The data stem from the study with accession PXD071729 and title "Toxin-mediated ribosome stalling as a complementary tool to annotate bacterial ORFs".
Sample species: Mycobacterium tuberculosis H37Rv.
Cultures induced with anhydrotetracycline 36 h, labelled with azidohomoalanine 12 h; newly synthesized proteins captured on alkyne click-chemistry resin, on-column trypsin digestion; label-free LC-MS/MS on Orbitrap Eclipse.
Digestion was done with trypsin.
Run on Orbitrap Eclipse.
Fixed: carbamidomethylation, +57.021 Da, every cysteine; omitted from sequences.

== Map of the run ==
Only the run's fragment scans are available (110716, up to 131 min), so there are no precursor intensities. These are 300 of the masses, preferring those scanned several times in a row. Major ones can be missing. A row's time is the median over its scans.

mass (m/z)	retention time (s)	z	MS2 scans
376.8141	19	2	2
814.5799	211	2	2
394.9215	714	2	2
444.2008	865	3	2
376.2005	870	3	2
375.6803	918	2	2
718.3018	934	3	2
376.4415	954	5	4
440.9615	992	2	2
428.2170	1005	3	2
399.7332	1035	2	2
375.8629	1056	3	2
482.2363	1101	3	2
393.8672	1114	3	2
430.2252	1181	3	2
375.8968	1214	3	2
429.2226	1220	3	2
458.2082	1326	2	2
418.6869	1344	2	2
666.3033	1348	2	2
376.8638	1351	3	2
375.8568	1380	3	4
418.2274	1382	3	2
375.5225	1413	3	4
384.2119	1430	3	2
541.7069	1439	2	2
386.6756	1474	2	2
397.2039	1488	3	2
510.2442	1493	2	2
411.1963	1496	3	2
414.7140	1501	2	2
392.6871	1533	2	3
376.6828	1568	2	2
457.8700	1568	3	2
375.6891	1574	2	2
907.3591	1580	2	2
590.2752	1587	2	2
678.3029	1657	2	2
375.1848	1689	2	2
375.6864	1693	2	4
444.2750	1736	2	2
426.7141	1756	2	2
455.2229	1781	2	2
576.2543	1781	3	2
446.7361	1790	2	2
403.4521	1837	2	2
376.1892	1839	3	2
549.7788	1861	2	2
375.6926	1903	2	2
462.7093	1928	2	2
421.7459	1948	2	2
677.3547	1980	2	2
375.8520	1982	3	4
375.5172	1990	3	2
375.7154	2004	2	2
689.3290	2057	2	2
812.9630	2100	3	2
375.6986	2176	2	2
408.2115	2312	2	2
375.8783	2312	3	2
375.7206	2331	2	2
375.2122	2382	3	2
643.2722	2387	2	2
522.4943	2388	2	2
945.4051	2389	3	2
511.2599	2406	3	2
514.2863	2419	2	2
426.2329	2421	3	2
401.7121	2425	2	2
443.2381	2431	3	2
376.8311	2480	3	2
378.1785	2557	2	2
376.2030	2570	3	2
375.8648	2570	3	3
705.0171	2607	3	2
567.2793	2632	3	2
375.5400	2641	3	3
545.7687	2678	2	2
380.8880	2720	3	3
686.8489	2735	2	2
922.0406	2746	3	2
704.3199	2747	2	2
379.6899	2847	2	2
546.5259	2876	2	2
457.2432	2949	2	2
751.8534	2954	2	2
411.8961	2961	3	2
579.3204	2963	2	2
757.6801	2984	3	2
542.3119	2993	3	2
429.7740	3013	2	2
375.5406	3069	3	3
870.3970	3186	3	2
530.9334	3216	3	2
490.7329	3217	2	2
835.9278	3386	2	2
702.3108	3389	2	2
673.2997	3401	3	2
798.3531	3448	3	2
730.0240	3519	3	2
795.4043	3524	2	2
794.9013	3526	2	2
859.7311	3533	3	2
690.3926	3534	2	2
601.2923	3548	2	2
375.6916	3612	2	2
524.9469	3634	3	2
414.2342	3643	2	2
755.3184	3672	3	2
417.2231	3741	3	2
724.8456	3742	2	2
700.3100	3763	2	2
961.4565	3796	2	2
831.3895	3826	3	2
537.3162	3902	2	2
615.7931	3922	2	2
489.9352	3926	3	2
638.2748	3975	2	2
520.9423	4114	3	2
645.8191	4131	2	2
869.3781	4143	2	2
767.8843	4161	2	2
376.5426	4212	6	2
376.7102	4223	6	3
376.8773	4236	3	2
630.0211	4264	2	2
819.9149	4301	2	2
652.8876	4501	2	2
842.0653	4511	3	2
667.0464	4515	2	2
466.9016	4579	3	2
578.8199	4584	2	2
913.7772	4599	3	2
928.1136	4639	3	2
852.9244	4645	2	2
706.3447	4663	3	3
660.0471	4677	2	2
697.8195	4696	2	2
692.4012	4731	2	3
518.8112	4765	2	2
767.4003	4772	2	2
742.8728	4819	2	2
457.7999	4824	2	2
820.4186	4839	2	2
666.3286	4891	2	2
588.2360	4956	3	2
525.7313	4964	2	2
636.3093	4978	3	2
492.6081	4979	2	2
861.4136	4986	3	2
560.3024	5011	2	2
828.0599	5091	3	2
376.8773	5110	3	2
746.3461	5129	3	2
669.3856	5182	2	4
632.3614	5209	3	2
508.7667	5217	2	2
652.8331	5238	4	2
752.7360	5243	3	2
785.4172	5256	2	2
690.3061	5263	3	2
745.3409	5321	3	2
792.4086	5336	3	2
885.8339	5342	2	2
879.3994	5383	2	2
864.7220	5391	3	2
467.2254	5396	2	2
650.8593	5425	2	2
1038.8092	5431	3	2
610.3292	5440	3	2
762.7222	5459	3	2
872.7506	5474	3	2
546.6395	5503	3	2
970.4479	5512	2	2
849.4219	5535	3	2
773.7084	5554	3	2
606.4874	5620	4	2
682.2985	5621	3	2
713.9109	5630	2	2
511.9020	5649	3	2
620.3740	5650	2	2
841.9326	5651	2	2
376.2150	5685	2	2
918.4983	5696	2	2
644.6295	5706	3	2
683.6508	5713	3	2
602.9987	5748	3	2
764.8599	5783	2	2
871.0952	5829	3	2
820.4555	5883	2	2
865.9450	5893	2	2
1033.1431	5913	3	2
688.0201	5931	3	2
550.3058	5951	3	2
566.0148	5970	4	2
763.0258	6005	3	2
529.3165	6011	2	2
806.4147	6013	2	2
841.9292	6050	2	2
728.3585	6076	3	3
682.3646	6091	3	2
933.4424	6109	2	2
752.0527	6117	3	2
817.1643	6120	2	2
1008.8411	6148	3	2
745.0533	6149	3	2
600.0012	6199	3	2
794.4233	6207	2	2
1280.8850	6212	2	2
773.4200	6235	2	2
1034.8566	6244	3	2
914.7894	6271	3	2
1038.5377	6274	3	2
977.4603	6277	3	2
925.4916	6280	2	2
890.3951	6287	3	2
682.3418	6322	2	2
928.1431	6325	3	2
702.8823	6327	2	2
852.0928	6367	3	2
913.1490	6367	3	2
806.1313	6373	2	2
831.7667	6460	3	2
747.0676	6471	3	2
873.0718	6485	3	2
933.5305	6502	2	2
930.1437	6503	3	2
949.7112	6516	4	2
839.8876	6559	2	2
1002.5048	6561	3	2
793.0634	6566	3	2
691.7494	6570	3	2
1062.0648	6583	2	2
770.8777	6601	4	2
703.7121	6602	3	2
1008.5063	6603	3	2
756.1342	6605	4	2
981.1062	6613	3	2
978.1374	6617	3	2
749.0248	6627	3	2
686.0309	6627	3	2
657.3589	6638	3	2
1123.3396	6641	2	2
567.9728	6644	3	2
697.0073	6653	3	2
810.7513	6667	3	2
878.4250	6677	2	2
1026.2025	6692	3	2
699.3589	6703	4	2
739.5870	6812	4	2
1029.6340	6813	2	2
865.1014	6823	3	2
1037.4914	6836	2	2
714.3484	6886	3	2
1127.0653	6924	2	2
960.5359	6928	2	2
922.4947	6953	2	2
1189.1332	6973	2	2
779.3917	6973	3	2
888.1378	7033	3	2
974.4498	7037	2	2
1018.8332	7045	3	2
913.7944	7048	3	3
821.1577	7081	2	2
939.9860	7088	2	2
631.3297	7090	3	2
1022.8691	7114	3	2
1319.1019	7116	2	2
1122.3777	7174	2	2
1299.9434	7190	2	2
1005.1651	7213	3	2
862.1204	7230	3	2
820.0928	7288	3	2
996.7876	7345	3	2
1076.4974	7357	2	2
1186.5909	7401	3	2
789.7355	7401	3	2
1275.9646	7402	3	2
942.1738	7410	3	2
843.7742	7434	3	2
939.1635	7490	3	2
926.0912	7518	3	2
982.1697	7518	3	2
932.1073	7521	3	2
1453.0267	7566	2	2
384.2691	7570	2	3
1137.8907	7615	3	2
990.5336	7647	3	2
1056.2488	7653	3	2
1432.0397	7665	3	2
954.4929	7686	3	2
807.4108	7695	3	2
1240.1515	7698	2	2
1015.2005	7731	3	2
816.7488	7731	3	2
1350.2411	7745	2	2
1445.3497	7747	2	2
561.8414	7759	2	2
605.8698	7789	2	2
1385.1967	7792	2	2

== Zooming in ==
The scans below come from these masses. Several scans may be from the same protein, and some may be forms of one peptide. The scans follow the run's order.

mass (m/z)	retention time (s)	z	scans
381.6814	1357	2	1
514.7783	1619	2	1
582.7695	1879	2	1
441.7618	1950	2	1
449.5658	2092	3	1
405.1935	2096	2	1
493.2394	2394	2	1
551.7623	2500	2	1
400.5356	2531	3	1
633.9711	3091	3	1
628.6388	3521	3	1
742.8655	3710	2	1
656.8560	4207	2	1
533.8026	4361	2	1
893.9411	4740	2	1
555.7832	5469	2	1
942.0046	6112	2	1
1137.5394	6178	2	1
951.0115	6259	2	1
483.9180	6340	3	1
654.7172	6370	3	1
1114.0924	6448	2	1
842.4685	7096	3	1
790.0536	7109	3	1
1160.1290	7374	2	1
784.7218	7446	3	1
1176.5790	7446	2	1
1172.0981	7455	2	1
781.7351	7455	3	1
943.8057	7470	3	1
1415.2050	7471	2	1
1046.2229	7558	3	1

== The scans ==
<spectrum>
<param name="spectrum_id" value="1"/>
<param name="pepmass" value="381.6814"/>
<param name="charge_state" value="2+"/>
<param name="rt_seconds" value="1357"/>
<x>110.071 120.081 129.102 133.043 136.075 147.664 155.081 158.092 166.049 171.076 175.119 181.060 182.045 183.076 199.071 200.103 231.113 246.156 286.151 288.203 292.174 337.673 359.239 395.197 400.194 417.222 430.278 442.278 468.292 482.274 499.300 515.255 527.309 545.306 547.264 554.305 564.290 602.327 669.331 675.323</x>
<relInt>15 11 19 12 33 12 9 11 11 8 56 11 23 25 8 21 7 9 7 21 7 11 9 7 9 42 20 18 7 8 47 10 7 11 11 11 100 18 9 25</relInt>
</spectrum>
Possible peptides:
- CGDAALR [99%]
Source protein: DNA primase (dnaG, P9WNW1)
Assigned peaks:
  175.12 y1
  288.20 y2
  359.24 y3
  430.28 y4
  545.31 y5
  602.33 y6
  158.09 y1-NH3
  133.04 a1

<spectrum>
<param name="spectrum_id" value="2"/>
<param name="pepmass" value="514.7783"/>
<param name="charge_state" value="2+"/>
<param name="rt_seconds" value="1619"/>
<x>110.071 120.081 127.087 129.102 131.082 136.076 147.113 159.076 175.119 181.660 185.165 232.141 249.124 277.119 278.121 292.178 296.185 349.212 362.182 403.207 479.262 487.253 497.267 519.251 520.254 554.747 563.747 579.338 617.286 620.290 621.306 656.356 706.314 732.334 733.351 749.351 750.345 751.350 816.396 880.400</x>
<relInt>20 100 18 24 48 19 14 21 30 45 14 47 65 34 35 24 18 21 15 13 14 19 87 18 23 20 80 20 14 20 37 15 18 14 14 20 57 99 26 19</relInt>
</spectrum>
Possible peptides: no peptide assigned

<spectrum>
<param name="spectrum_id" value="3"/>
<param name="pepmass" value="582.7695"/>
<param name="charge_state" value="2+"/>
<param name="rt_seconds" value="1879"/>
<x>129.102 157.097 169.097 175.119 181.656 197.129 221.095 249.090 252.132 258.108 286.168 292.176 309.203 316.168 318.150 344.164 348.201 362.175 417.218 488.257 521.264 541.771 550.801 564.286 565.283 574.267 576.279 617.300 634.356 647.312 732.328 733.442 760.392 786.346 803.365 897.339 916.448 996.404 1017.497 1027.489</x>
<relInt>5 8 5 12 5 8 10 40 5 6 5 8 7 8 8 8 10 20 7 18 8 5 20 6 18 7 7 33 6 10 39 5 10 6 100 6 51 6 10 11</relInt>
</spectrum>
Possible peptides:
- M[+15.9949]TIADEAQNR [99%]
Source protein: Uncharacterized protein Rv1265 (Rv1265, P9WM49)
Assigned peaks:
  175.12 y1
  417.22 y3
  488.26 y4
  617.30 y5
  732.33 y6
  803.37 y7
  916.45 y8
  1017.50 y9
  249.09 b2
  362.18 b3
  344.16 b3-H2O
  221.10 a2

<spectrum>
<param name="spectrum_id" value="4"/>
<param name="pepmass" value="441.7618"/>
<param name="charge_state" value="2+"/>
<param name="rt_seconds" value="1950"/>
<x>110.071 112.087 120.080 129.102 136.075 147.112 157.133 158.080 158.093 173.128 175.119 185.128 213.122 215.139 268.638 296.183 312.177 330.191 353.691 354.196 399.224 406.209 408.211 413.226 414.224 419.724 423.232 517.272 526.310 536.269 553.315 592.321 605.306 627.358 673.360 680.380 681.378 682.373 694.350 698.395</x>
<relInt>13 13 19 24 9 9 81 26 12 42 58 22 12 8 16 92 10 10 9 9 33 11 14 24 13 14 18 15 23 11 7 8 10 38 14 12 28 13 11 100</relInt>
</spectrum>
Possible peptides:
- AIATLTHR [99%]
Source protein: Phosphoribosyl isomerase A (priA, P9WMM5)
Assigned peaks:
  175.12 y1
  312.18 y2
  413.23 y3
  526.31 y4
  627.36 y5
  698.40 y6
  185.13 b2
  158.09 y1-NH3
  680.38 y6-H2O
  157.13 a2
  215.14 int(TL)
  110.07 Imm-H
  112.09 Imm-R-NH3
Probable co-eluting peptide: NRHQLGVAVGDR [z=3] - b3 408.21, y5 517.27, b4 536.27, y7 673.36

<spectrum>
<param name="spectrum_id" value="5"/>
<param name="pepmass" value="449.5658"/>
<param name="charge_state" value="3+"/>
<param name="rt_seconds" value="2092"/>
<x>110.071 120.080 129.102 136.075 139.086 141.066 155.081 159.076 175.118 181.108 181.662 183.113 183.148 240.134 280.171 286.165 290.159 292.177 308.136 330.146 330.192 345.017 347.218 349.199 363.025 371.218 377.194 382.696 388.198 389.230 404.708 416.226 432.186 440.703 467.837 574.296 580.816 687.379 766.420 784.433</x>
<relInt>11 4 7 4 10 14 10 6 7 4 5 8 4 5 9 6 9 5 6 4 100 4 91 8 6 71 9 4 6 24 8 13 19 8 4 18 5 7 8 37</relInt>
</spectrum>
Possible peptides:
- ADPAAHPLGTPSGR [90%]
Source protein: Probable biotin sulfoxide reductase BisC (BDS reductase) (BSO reductase) (bisC, O06817)
Assigned peaks:
  175.12 y1
  416.23 y4
  574.30 y6
  687.38 y7
  784.43 y8
  580.82 y12++
  766.42 y8-H2O
  159.08 a2
  110.07 Imm-H

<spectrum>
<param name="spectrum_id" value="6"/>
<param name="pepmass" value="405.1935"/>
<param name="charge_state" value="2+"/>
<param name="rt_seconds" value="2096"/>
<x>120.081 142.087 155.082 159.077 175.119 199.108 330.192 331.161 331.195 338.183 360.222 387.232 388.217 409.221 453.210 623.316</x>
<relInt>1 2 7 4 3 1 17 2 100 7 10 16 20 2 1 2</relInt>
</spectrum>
Possible peptides:
- DAGIDYR [90%]
Source protein: propanoyl-CoA C-acyltransferase (ltp1, O33332)
Assigned peaks:
  175.12 y1
  338.18 y2
  453.21 y3
  623.32 y5
  159.08 a2

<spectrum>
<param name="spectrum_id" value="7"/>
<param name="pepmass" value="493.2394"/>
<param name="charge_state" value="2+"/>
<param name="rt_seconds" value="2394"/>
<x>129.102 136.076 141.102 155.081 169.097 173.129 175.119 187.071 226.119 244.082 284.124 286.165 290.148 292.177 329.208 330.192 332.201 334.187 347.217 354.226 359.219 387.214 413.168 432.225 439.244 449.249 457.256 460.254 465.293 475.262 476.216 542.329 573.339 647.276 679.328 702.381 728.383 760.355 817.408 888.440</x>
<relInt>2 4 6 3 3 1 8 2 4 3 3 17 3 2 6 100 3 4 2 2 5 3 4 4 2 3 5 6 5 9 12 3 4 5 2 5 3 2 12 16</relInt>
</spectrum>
Possible peptides:
- PGALGGGADDR [85%]
Source protein: propanoyl-CoA C-acyltransferase (ltp1, O33332)
Assigned peaks:
  175.12 y1
  290.15 y2
  476.22 y4
  647.28 y7
  760.36 y8
  155.08 b2
  226.12 b3

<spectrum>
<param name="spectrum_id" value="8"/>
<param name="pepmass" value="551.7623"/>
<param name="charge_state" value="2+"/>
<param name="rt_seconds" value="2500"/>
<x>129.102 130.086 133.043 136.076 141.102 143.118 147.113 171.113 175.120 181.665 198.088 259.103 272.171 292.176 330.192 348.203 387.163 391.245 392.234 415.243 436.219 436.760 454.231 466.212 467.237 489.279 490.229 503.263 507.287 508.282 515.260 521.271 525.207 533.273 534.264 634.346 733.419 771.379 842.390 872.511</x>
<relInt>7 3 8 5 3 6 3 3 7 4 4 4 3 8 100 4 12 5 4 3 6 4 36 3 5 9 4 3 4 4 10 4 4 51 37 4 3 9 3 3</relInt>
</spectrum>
Possible peptides:
- GLCPFHNEK isolated at M+1 [40%]
Source protein: DNA primase (dnaG, P9WNW1), if the peptide is right
Assigned peaks:
  147.11 y1
  771.38 y6
  466.21 y7++
  171.11 b2
  129.10 y1-H2O
  130.09 y1-NH3
  143.12 a2
  133.04 Imm-C(cam)

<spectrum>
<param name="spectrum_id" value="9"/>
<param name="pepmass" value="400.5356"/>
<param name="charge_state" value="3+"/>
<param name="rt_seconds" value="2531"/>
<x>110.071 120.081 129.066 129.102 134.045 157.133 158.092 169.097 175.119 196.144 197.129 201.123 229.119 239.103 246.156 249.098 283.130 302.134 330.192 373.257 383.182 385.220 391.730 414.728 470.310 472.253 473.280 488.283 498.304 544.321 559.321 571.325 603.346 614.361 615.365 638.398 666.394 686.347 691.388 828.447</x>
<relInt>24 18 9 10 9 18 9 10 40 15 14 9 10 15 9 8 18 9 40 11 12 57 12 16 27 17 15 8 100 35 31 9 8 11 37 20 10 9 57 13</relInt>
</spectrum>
Possible peptides:
- AGNEHFANALR [99%]
Source protein: Probable oxidoreductase (Rv2129c, O33263)
Assigned peaks:
  175.12 y1
  473.28 y4
  544.32 y5
  691.39 y6
  828.45 y7
  414.73 y7++
  129.07 b2
  158.09 y1-NH3
  110.07 Imm-H
  120.08 Imm-F
Probable co-eluting peptide: RVEIPAD [z=2] - y1 134.05, y3 302.13, b3 385.22, b4 498.30, b6 666.39

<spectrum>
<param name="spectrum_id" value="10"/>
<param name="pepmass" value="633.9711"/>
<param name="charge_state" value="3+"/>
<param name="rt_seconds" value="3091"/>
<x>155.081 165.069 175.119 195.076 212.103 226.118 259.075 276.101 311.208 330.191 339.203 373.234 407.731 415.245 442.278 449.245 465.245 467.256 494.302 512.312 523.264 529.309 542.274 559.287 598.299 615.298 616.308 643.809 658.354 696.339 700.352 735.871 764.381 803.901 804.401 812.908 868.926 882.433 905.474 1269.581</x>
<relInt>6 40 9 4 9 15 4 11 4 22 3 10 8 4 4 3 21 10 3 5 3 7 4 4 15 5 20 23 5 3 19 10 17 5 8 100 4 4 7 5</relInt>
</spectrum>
Possible peptides:
- M[+15.9949]QPGALGGGADDRESPLGR [99%]
Source protein: propanoyl-CoA C-acyltransferase (ltp1, O33332)
Assigned peaks:
  175.12 y1
  442.28 y4
  529.31 y5
  658.35 y6
  407.73 y7++
  465.25 y8++
  615.30 y12++
  643.81 y13++
  700.35 y14++
  735.87 y15++
  764.38 y16++
  812.91 y17++
  542.27 y17+++
  276.10 b2
  1269.58 y13-NH3
  803.90 y17-H2O++
  804.40 y17-NH3++
  212.10 b2-CH4SO
  259.08 b2-NH3
  155.08 int(PG)
  226.12 int(QP)
  339.20 int(PGAL)

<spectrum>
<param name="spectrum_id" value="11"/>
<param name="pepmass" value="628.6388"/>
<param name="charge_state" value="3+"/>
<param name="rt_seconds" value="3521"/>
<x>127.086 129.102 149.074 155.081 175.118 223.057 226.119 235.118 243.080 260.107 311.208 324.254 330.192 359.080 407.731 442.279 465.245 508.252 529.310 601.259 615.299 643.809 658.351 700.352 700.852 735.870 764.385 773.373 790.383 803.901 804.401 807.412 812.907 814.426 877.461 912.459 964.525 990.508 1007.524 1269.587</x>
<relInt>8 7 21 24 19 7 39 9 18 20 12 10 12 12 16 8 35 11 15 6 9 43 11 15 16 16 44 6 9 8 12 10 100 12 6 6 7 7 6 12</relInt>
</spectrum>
Compared with scan 10, the neutral mass is about 16.00 Da lighter. Shared peaks include that scan's y7++, y8++, y12++, y13++, y14++, y15++, y16++ and y17++. Shifted by that mass: that scan's b2 to 260.11.
Possible peptides:
- MQPGALGGGADDRESPLGR [99%]
Source protein: propanoyl-CoA C-acyltransferase (ltp1, O33332)
Assigned peaks:
  175.12 y1
  442.28 y4
  529.31 y5
  658.35 y6
  407.73 y7++
  465.25 y8++
  615.30 y12++
  643.81 y13++
  700.35 y14++
  735.87 y15++
  764.39 y16++
  812.91 y17++
  260.11 b2
  912.46 y8-NH3
  1269.59 y13-NH3
  803.90 y17-H2O++
  804.40 y17-NH3++
  243.08 b2-NH3
  127.09 int(PG-CO)
  155.08 int(PG)
  226.12 int(QP)
  700.85 y14++ iso1

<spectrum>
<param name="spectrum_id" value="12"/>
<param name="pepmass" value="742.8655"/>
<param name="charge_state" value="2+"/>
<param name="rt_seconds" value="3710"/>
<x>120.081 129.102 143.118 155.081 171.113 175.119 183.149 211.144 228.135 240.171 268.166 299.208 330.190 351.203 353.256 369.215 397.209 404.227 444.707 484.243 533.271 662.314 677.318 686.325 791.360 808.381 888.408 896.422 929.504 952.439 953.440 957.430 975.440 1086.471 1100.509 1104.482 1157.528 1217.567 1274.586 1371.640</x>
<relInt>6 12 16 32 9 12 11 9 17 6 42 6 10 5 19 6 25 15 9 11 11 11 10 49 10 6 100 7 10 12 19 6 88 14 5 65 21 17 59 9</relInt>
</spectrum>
Possible peptides:
- LPGLESPEEESAAR [99%]
Source protein: Uncharacterized protein Rv1265 (Rv1265, P9WM49)
Assigned peaks:
  175.12 y1
  404.23 y4
  533.27 y5
  662.31 y6
  791.36 y7
  888.41 y8
  444.71 y8++
  975.44 y9
  1104.48 y10
  1217.57 y11
  1274.59 y12
  1371.64 y13
  686.33 y13++
  211.14 b2
  268.17 b3
  957.43 y9-H2O
  1086.47 y10-H2O
  677.32 y13-H2O++
  183.15 a2
  240.17 a3
  143.12 int(GL-CO)
  155.08 int(PG)
  171.11 int(GL)
  397.21 int(PGLE)
  484.24 int(PGLES)

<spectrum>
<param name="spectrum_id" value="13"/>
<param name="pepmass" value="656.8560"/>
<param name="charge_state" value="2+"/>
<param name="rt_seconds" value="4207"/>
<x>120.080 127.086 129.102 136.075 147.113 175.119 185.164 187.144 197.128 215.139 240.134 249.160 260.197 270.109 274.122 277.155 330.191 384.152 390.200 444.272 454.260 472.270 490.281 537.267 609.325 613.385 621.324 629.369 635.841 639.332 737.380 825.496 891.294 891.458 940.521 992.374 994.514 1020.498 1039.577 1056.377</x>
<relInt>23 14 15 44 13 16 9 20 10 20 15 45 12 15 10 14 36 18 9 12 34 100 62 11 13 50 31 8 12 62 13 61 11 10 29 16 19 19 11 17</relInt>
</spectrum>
Possible peptides:
- AAMVDPVVVAANR [90%]
Source protein: Uncharacterized PPE family protein PPE40 (PPE40, P9WHZ7)
Assigned peaks:
  175.12 y1
  629.37 y6
  825.50 y8
  940.52 y9
  1039.58 y10
  274.12 b3

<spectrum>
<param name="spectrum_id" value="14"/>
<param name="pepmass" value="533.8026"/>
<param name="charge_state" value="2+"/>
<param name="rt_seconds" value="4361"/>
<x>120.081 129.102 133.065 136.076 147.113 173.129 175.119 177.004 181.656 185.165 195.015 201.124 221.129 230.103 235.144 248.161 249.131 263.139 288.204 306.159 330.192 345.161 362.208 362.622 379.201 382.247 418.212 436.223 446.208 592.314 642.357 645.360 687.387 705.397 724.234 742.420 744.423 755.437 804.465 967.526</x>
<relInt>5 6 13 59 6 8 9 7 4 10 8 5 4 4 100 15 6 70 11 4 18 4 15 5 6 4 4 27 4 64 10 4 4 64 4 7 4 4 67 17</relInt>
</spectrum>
Possible peptides:
- VYVIGVGMTK [99%]
Source protein: propanoyl-CoA C-acyltransferase (ltp1, O33332)
Assigned peaks:
  147.11 y1
  248.16 y2
  379.20 y3
  436.22 y4
  592.31 y6
  705.40 y7
  804.47 y8
  967.53 y9
  263.14 b2
  362.21 b3
  129.10 y1-H2O
  418.21 y4-H2O
  687.39 y7-H2O
  235.14 a2
  345.16 int(GVGM)
  136.08 Imm-Y

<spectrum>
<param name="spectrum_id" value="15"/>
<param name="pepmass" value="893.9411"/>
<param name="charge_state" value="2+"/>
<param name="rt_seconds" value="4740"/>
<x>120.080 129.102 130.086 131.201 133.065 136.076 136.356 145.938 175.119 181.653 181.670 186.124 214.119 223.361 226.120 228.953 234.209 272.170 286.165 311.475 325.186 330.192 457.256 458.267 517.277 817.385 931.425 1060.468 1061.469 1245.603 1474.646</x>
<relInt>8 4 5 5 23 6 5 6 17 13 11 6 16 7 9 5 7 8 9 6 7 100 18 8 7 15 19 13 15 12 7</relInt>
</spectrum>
Possible peptides:
- VNVGTAALENPQWCAR isolated at M+1 [90%]
Source protein: Phosphoribosyl isomerase A (priA, P9WMM5)
Assigned peaks:
  175.12 y1
  817.39 y6
  931.43 y7
  1060.47 y8
  214.12 b2
  186.12 a2
  1061.47 y8 iso1

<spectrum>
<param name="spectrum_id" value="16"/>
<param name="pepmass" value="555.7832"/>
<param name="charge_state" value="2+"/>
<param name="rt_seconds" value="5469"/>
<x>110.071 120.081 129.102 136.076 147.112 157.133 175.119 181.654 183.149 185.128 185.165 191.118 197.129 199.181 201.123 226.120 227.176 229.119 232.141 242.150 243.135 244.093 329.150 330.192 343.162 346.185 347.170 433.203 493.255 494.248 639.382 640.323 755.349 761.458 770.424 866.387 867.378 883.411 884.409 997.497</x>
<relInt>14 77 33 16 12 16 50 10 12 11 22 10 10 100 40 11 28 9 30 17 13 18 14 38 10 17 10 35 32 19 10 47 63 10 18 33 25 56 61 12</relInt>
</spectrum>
Possible peptides: no confident match

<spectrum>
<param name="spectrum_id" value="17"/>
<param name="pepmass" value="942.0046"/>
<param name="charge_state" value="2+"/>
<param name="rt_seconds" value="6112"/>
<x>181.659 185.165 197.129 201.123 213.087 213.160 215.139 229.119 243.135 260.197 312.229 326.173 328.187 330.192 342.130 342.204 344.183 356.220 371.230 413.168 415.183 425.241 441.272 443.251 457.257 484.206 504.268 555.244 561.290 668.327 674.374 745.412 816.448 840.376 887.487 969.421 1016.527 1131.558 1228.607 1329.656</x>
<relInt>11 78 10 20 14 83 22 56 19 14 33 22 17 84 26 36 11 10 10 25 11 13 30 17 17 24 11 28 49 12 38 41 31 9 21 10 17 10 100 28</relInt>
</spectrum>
Possible peptides:
- LVVELTPDEAAALGDELK [99%]
Source protein: Conserved protein (Rv1211, O05312)
Assigned peaks:
  260.20 y2
  504.27 y4
  561.29 y5
  674.37 y6
  745.41 y7
  816.45 y8
  887.49 y9
  1016.53 y10
  1131.56 y11
  1228.61 y12
  1329.66 y13
  213.16 b2
  312.23 b3
  441.27 b4
  371.23 y3-H2O
  185.17 a2
  197.13 int(LT-H2O)
  201.12 int(VE-CO)
  213.09 int(PD)
  215.14 int(LT)
  229.12 int(VE)
  243.14 int(EL)
  326.17 int(ELT-H2O)
  328.19 int(VVE)
  342.13 int(PDE)
  342.20 int(VEL)
  344.18 int(ELT)
  413.17 int(PDEA)
  415.18 int(LGDE)
  443.25 int(VELT)
  484.21 int(PDEAA)
  555.24 int(PDEAAA)

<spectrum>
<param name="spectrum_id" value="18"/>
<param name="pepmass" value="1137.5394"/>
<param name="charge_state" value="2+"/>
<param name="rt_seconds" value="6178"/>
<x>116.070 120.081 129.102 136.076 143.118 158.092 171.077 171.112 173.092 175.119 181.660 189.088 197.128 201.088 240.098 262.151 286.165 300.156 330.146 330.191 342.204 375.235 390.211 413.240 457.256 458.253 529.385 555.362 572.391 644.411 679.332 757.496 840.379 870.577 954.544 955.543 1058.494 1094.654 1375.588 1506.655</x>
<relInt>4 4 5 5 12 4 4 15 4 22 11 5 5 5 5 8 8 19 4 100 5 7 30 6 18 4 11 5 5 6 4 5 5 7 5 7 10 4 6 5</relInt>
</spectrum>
Possible peptides:
- AVEIVGQAMTTDFASTFDGSAR [90%]
Source protein: propanoyl-CoA C-acyltransferase (ltp1, O33332)
Assigned peaks:
  175.12 y1
  390.21 y4
  840.38 y8
  1058.49 y10
  1506.66 y14
  171.11 b2
  300.16 b3
  413.24 b4
  158.09 y1-NH3
  143.12 a2
  342.20 int(VEI)
  120.08 Imm-F

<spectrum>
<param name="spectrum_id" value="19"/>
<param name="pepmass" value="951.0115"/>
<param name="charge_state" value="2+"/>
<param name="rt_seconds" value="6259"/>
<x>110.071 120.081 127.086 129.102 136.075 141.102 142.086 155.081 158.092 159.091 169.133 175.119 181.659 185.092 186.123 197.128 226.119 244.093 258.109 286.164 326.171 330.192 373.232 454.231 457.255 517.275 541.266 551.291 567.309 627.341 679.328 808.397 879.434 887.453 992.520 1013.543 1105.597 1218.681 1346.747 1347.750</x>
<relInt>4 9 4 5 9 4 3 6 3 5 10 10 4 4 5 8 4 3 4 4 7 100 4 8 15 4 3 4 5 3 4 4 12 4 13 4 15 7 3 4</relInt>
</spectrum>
Possible peptides:
- AASPVEQIIIAQEFTAGR [90%]
Source protein: Probable acyl-CoA dehydrogenase FadE6 (fadE6, P95228)
Assigned peaks:
  175.12 y1
  551.29 y5
  808.40 y7
  879.43 y8
  992.52 y9
  1105.60 y10
  1218.68 y11
  1346.75 y12
  158.09 y1-NH3
  326.17 int(PVE)
  454.23 int(PVEQ)
  120.08 Imm-F
  1347.75 y12 iso1

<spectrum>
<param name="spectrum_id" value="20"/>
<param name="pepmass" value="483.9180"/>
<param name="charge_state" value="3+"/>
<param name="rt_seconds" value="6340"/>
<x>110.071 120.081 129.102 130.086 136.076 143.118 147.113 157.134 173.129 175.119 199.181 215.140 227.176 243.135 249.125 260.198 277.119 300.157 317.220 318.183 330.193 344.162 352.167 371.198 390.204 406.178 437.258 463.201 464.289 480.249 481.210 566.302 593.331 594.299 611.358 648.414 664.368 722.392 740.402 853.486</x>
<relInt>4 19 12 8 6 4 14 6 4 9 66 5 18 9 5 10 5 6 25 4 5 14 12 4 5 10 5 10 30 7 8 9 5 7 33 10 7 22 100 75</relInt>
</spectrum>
Possible peptides:
- GGLADCVLALGFEK [90%]
Source protein: propanoyl-CoA C-acyltransferase (ltp1, O33332)
Assigned peaks:
  147.11 y1
  480.25 y4
  593.33 y5
  664.37 y6
  129.10 y1-H2O
  130.09 y1-NH3
  120.08 Imm-F

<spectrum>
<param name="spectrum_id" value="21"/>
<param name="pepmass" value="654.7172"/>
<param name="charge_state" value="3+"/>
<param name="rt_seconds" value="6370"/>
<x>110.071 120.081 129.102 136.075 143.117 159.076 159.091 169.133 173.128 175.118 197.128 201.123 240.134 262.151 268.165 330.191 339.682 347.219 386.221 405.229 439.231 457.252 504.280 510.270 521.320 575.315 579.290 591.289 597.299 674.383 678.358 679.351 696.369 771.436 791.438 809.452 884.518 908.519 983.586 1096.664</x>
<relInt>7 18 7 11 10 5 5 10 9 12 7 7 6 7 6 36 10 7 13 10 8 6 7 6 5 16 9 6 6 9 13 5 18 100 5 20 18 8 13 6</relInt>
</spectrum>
Possible peptides:
- AVPAAAQASVLVLPVAIESR [98%]
Source protein: Probable acyl-CoA dehydrogenase FadE6 (fadE6, P95228)
Assigned peaks:
  175.12 y1
  262.15 y2
  504.28 y4
  575.32 y5
  674.38 y6
  771.44 y7
  386.22 y7++
  884.52 y8
  983.59 y9
  1096.66 y10
  268.17 b3
  143.12 a2
  159.08 int(AS)
  169.13 int(VP-CO)
  197.13 int(VP)
  240.13 int(PAA)
  439.23 int(PAAAQ)
  510.27 int(PAAAQA)

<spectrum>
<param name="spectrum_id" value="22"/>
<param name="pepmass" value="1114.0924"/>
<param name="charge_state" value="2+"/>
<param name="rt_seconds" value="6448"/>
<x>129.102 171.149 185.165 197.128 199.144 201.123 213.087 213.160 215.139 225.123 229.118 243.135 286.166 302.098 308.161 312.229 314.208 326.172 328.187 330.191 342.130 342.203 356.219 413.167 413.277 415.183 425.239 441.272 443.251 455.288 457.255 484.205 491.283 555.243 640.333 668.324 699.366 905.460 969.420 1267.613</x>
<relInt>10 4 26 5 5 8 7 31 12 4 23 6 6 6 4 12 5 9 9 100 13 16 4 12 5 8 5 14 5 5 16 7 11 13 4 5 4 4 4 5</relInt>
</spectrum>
Compared with scan 17, this peptide measures about 344.18 Da heavier. Shared peaks include scan 17's b2, b3 and b4. Shifted by that mass: that scan's y5 to 905.46 (y9 here).
Possible peptides:
- LVVELTPDEAAALGDELKGVTS [60%]
Source protein: Conserved protein (Rv1211, O05312), if the peptide is right
Assigned peaks:
  491.28 y5
  905.46 y9
  213.16 b2
  312.23 b3
  441.27 b4
  185.17 a2
  413.28 a4
  302.10 int(GDE)
  328.19 int(VVE)
  342.13 int(PDE)
  342.20 int(VEL)
  413.17 int(PDEA)
  415.18 int(LGDE)
  443.25 int(VELT)
  484.21 int(PDEAA)
  555.24 int(PDEAAA)

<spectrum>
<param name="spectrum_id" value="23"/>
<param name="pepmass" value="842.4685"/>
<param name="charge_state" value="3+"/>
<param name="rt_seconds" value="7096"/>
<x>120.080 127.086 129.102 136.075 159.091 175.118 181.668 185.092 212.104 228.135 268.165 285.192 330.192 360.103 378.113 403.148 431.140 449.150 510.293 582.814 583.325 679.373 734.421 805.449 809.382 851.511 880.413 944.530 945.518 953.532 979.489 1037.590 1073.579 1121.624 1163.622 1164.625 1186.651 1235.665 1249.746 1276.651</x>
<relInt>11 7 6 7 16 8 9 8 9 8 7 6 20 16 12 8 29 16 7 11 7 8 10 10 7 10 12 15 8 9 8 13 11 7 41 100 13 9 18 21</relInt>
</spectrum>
Possible peptides:
- RPQIAIATWIVPSIVAFGTDNQK [90%]
Source protein: Probable acyl-CoA dehydrogenase FadE6 (fadE6, P95228)
Assigned peaks:
  809.38 y7
  880.41 y8
  979.49 y9
  1276.65 y12
  851.51 b8
  1037.59 b9
  1249.75 b11
  129.10 y1-H2O
  510.29 b9-H2O++
  120.08 Imm-F
  159.09 Imm-W

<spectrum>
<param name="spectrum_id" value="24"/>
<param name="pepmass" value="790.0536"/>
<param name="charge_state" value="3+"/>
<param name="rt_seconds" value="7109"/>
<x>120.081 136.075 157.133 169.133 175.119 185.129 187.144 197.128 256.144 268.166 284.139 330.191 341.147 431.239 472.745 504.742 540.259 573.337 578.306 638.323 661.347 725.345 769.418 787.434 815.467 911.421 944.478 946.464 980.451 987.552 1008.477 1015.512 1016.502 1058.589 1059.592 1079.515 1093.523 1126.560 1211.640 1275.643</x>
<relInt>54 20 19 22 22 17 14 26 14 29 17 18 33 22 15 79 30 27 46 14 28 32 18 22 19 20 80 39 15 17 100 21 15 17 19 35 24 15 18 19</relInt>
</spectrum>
Possible peptides:
- ALAEIDEFGFPVAPWM[+15.9949]FGAAGR [90%]
Source protein: propanoyl-CoA C-acyltransferase (ltp1, O33332)
Assigned peaks:
  175.12 y1
  431.24 y5
  578.31 y6
  725.35 y7
  911.42 y8
  1008.48 y9
  504.74 y9++
  1079.52 y10
  540.26 y10++
  1275.64 y12
  638.32 y12++
  185.13 b2
  946.46 b9
  1093.52 b10
  661.35 y7-CH4SO
  944.48 y9-CH4SO
  472.75 y9-CH4SO++
  1015.51 y10-CH4SO
  1211.64 y12-CH4SO
  157.13 a2
  169.13 int(PV-CO)
  197.13 int(PV)
  256.14 int(PW-CO)
  268.17 int(PVA)
  284.14 int(PW)
  120.08 Imm-F

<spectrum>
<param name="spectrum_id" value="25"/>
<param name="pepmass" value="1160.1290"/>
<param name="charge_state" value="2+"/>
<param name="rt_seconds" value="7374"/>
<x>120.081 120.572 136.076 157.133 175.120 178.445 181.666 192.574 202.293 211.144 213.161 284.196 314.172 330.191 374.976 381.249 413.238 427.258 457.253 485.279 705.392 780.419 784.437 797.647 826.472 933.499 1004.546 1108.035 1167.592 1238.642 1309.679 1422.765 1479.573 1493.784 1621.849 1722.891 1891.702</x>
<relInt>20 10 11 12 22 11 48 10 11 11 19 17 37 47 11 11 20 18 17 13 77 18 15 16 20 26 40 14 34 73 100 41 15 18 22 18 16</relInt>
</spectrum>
Possible peptides:
- VLAELATGAAIAAYALDSGLTATR [99%]
Source protein: Probable acyl-CoA dehydrogenase FadE6 (fadE6, P95228)
Assigned peaks:
  175.12 y1
  705.39 y7
  933.50 y9
  1004.55 y10
  1167.59 y11
  1238.64 y12
  1309.68 y13
  1422.77 y14
  1493.78 y15
  1621.85 y17
  1722.89 y18
  213.16 b2
  284.20 b3
  413.24 b4
  826.47 b9
  314.17 int(LAE)
  427.26 int(LAEL)
  136.08 Imm-Y

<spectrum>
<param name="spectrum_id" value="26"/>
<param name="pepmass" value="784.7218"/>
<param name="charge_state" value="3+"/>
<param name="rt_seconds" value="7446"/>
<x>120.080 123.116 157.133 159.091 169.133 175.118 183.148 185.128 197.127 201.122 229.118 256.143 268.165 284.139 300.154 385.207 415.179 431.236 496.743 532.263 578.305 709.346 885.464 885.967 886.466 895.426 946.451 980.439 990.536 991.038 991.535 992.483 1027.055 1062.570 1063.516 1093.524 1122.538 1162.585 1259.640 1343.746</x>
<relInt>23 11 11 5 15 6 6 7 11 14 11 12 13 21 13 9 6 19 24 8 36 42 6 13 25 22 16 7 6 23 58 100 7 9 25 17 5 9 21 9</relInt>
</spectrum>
Relative to scan 24, the neutral mass is about 16.00 Da lighter. Recurring here: scan 24's b2, b9, b10, y1, y5 and y6. Moved by the same mass, divided by the ion's charge: that scan's y7 to 709.35, y8 to 895.43, y9 to 992.48, y9++ to 496.74, y10 to 1063.52.
Possible peptides:
- ALAEIDEFGFPVAPWMFGAAGR [99%]
Source protein: propanoyl-CoA C-acyltransferase (ltp1, O33332)
Assigned peaks:
  175.12 y1
  431.24 y5
  578.31 y6
  709.35 y7
  895.43 y8
  992.48 y9
  496.74 y9++
  1063.52 y10
  532.26 y10++
  1162.59 y11
  1259.64 y12
  185.13 b2
  385.21 b4
  946.45 b9
  1093.52 b10
  157.13 a2
  169.13 int(PV-CO)
  197.13 int(PV)
  201.12 int(ID-CO)
  229.12 int(ID)
  256.14 int(PW-CO)
  268.17 int(PVA)
  284.14 int(PW)
  415.18 int(PWM)
  120.08 Imm-F
  159.09 Imm-W

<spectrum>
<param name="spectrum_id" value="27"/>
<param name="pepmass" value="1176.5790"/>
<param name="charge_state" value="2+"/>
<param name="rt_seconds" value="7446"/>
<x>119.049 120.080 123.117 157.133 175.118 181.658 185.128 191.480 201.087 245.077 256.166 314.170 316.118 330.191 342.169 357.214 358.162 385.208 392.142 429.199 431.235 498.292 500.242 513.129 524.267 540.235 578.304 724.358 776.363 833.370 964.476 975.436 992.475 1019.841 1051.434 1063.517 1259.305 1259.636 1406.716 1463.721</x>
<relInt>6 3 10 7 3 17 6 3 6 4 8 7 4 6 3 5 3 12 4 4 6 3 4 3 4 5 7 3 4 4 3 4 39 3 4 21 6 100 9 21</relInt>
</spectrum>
Same neutral mass as scan 26, at another charge and at about the same time. Recurring here: scan 26's b2, b4, y1, y5, y6, y9, y10 and y12.
Possible peptides:
- ALAEIDEFGFPVAPWMFGAAGR [99%]
Source protein: propanoyl-CoA C-acyltransferase (ltp1, O33332)
Assigned peaks:
  175.12 y1
  431.24 y5
  578.30 y6
  992.48 y9
  1063.52 y10
  1259.64 y12
  1406.72 y13
  1463.72 y14
  185.13 b2
  256.17 b3
  385.21 b4
  498.29 b5
  724.36 b7-H2O
  157.13 a2
  357.21 a4
  201.09 int(AE)
  245.08 int(DE)
  314.17 int(LAE)
  358.16 int(EID)
  392.14 int(DEF)
  429.20 int(AEID)
  120.08 Imm-F

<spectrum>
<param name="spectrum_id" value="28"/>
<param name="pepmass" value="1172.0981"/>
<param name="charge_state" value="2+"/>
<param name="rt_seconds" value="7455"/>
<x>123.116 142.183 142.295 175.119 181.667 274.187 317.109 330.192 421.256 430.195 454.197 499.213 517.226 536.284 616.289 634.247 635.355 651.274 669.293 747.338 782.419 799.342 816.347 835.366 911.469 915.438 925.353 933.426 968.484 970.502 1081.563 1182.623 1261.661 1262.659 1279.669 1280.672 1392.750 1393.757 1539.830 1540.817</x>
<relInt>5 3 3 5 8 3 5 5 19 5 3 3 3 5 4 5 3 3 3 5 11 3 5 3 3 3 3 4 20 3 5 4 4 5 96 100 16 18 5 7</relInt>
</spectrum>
Possible peptides:
- VSIGGSDSTFLPTLGEFVDFVR [99%]
Source protein: Probable acyl-CoA dehydrogenase FadE6 (fadE6, P95228)
Assigned peaks:
  175.12 y1
  274.19 y2
  421.26 y3
  536.28 y4
  635.36 y5
  782.42 y6
  911.47 y7
  968.48 y8
  1081.56 y9
  1182.62 y10
  1279.67 y11
  1392.75 y12
  1539.83 y13
  616.29 b7
  1261.66 y11-H2O
  1262.66 y11-NH3
  933.43 b10-H2O
  317.11 int(GGSD)
  1280.67 y11 iso1
  1393.76 y12 iso1

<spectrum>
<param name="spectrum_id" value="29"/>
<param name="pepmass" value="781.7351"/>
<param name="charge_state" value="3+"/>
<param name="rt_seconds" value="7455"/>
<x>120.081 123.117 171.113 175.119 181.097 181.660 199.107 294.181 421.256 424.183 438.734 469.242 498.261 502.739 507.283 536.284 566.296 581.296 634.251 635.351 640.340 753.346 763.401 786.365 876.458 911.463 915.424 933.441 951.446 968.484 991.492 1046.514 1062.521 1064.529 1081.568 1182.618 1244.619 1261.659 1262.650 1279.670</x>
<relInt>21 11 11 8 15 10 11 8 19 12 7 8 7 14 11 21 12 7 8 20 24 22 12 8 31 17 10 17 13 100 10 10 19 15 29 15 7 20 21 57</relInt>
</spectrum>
Same neutral mass as scan 28, at another charge and at about the same time. The peaks in common include scan 28's y3, y4, y5, y7, y8, y9, y10 and y11.
Possible peptides:
- VSIGGSDSTFLPTLGEFVDFVR [90%]
Source protein: Probable acyl-CoA dehydrogenase FadE6 (fadE6, P95228)
Assigned peaks:
  175.12 y1
  421.26 y3
  536.28 y4
  635.35 y5
  911.46 y7
  968.48 y8
  1081.57 y9
  1182.62 y10
  1279.67 y11
  640.34 y11++
  951.45 b10
  1064.53 b11
  1261.66 y11-H2O
  786.37 b9-H2O
  933.44 b10-H2O
  1046.51 b11-H2O
  1244.62 b13-H2O
  171.11 int(IG)
  181.10 int(PT-H2O)
  199.11 int(PT)
  120.08 Imm-F
Probable co-eluting peptide: DPASAPDVPTAAQLTSLLNSLADPNVSFANK [z=4] - y5 566.30, b8 753.35, y8 876.46, y9 991.49, y10 1062.52

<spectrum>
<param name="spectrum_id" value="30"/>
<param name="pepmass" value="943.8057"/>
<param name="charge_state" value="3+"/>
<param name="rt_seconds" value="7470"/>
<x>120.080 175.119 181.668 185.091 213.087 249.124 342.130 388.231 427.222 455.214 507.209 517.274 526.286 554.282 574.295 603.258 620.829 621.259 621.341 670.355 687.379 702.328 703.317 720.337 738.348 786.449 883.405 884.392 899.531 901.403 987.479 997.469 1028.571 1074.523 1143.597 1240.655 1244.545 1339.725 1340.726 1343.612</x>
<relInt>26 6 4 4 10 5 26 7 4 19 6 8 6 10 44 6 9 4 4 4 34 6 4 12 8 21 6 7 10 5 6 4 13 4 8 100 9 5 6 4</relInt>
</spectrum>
Possible peptides:
- EFFNTVYLDDVFVPDELVLGEVNR [99%]
Source protein: Probable acyl-CoA dehydrogenase FadE6 (fadE6, P95228)
Assigned peaks:
  175.12 y1
  388.23 y3
  517.27 y4
  574.30 y5
  687.38 y6
  786.45 y7
  899.53 y8
  1028.57 y9
  1143.60 y10
  1240.66 y11
  620.83 y11++
  1339.73 y12
  670.36 y12++
  738.35 b6
  901.40 b7
  1244.55 b10
  1343.61 b11
  621.26 b5-H2O
  720.34 b6-H2O
  883.41 b7-H2O
  884.39 b7-NH3
  997.47 b8-NH3
  249.12 a2
  185.09 int(PD-CO)
  213.09 int(PD)
  342.13 int(PDE)
  455.21 int(PDEL)
  507.21 int(YLDD)
  554.28 int(PDELV)
  120.08 Imm-F
  1340.73 y12 iso1

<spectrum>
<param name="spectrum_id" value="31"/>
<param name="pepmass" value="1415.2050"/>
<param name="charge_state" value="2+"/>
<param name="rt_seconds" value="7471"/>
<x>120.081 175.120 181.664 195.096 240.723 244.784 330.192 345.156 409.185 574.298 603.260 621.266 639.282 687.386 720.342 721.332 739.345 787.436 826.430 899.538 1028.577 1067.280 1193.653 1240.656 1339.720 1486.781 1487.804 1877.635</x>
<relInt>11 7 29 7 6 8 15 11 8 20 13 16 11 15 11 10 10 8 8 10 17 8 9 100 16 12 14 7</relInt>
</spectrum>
Same neutral mass as scan 30, in a different charge state and at about the same time. Recurring here: that scan's y1, y5, y6, y8, y9, y11 and y12.
Possible peptides:
- EFFNTVYLDDVFVPDELVLGEVNR [90%]
Source protein: Probable acyl-CoA dehydrogenase FadE6 (fadE6, P95228)
Assigned peaks:
  175.12 y1
  574.30 y5
  687.39 y6
  899.54 y8
  1028.58 y9
  1240.66 y11
  1339.72 y12
  1486.78 y13
  639.28 b5
  621.27 b5-H2O
  720.34 b6-H2O
  721.33 b6-NH3
  409.19 int(FFN)
  120.08 Imm-F

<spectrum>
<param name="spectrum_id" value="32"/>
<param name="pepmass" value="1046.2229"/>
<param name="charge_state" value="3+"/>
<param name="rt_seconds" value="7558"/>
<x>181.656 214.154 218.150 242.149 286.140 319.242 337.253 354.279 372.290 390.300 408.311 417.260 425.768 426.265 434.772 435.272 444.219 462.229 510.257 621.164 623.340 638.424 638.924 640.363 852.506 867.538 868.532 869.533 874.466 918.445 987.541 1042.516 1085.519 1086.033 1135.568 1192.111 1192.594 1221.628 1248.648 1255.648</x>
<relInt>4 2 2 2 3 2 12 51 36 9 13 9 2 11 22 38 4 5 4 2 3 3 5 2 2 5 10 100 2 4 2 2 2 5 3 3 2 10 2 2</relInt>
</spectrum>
Possible peptides:
- QLLDGLLLVSGN[+0.9840]DAANTLAHMLGGQDVTVAK isolated at M+1 [35%]
- QLLDGLLLVSGNDAAN[+0.9840]TLAHMLGGQDVTVAK isolated at M+1 [35%]
- QLLDGLLLVSGNDAANTLAHMLGGQDVTVAK isolated at M+2 [20%]
Source protein: D-alanyl-D-alanine carboxypeptidase DacB2 (dacB2, I6Y204)
Assigned peaks, taking the likeliest candidate:
  218.15 y2
  874.47 y9
  987.54 y10
  1255.65 y12
  1042.52 y21++
  1086.03 y22++
  1135.57 y23++
  1192.11 y24++
  1248.65 y25++
  242.15 b2
  640.36 b6
  510.26 b5-NH3
  623.34 b6-NH3
  214.15 a2

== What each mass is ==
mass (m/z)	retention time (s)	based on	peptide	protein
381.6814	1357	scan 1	CGDAALR	dnaG
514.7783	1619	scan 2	unlabelled	-
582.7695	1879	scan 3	M[+15.9949]TIADEAQNR	Rv1265
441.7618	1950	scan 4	AIATLTHR	priA
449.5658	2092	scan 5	ADPAAHPLGTPSGR	bisC
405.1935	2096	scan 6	DAGIDYR	ltp1
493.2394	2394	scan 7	PGALGGGADDR	ltp1
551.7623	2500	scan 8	GLCPFHNEK isolated at M+1 (only a guess)	dnaG, if the peptide is right
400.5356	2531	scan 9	AGNEHFANALR	Probable oxidoreductase (O33263)
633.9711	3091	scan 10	M[+15.9949]QPGALGGGADDRESPLGR	ltp1
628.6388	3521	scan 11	MQPGALGGGADDRESPLGR	ltp1
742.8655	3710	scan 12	LPGLESPEEESAAR	Rv1265
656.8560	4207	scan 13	AAMVDPVVVAANR	PPE40
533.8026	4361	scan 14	VYVIGVGMTK	ltp1
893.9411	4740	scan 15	VNVGTAALENPQWCAR isolated at M+1	priA
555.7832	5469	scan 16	unlabelled	-
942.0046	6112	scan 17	LVVELTPDEAAALGDELK	Conserved protein (O05312)
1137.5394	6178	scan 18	AVEIVGQAMTTDFASTFDGSAR	ltp1
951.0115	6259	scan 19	AASPVEQIIIAQEFTAGR	fadE6
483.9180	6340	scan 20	GGLADCVLALGFEK	ltp1
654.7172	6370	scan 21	AVPAAAQASVLVLPVAIESR	fadE6
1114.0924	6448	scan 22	LVVELTPDEAAALGDELKGVTS (uncertain)	Conserved protein (O05312), if the peptide is right
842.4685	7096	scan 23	RPQIAIATWIVPSIVAFGTDNQK	fadE6
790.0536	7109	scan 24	ALAEIDEFGFPVAPWM[+15.9949]FGAAGR	ltp1
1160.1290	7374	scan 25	VLAELATGAAIAAYALDSGLTATR	fadE6
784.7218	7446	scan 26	ALAEIDEFGFPVAPWMFGAAGR	ltp1
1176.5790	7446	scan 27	ALAEIDEFGFPVAPWMFGAAGR	ltp1
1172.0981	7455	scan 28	VSIGGSDSTFLPTLGEFVDFVR	fadE6
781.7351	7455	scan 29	VSIGGSDSTFLPTLGEFVDFVR	fadE6
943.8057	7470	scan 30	EFFNTVYLDDVFVPDELVLGEVNR	fadE6
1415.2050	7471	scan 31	EFFNTVYLDDVFVPDELVLGEVNR	fadE6
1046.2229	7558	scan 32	QLLDGLLLVSGN[+0.9840]DAANTLAHMLGGQDVTVAK isolated at M+1 (uncertain)	dacB2

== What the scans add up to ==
- Scans 3 and 12: 2 peptides of Uncharacterized protein Rv1265 (Rv1265, P9WM49). These scans cover residues 97-110 and 127-136 of its 226 residues.
- Scans 4 and 15: 2 peptides of Phosphoribosyl isomerase A (priA, P9WMM5). These scans cover residues 100-115 and 210-217 of its 244 residues.
- Scans 6, 7, 10, 11, 14, 18, 20, 24, 26 and 27: 7 peptides of propanoyl-CoA C-acyltransferase (ltp1, O33332). These scans cover residues 10-19, 45-51, 105-137, 141-162 and 245-266 of its 401 residues.
- Scans 19, 21, 23, 25, 28, 29, 30 and 31: 6 peptides of Probable acyl-CoA dehydrogenase FadE6 (fadE6, P95228). These scans cover residues 106-129, 142-161, 412-429, 432-454, 553-576 and 590-611 of its 731 residues.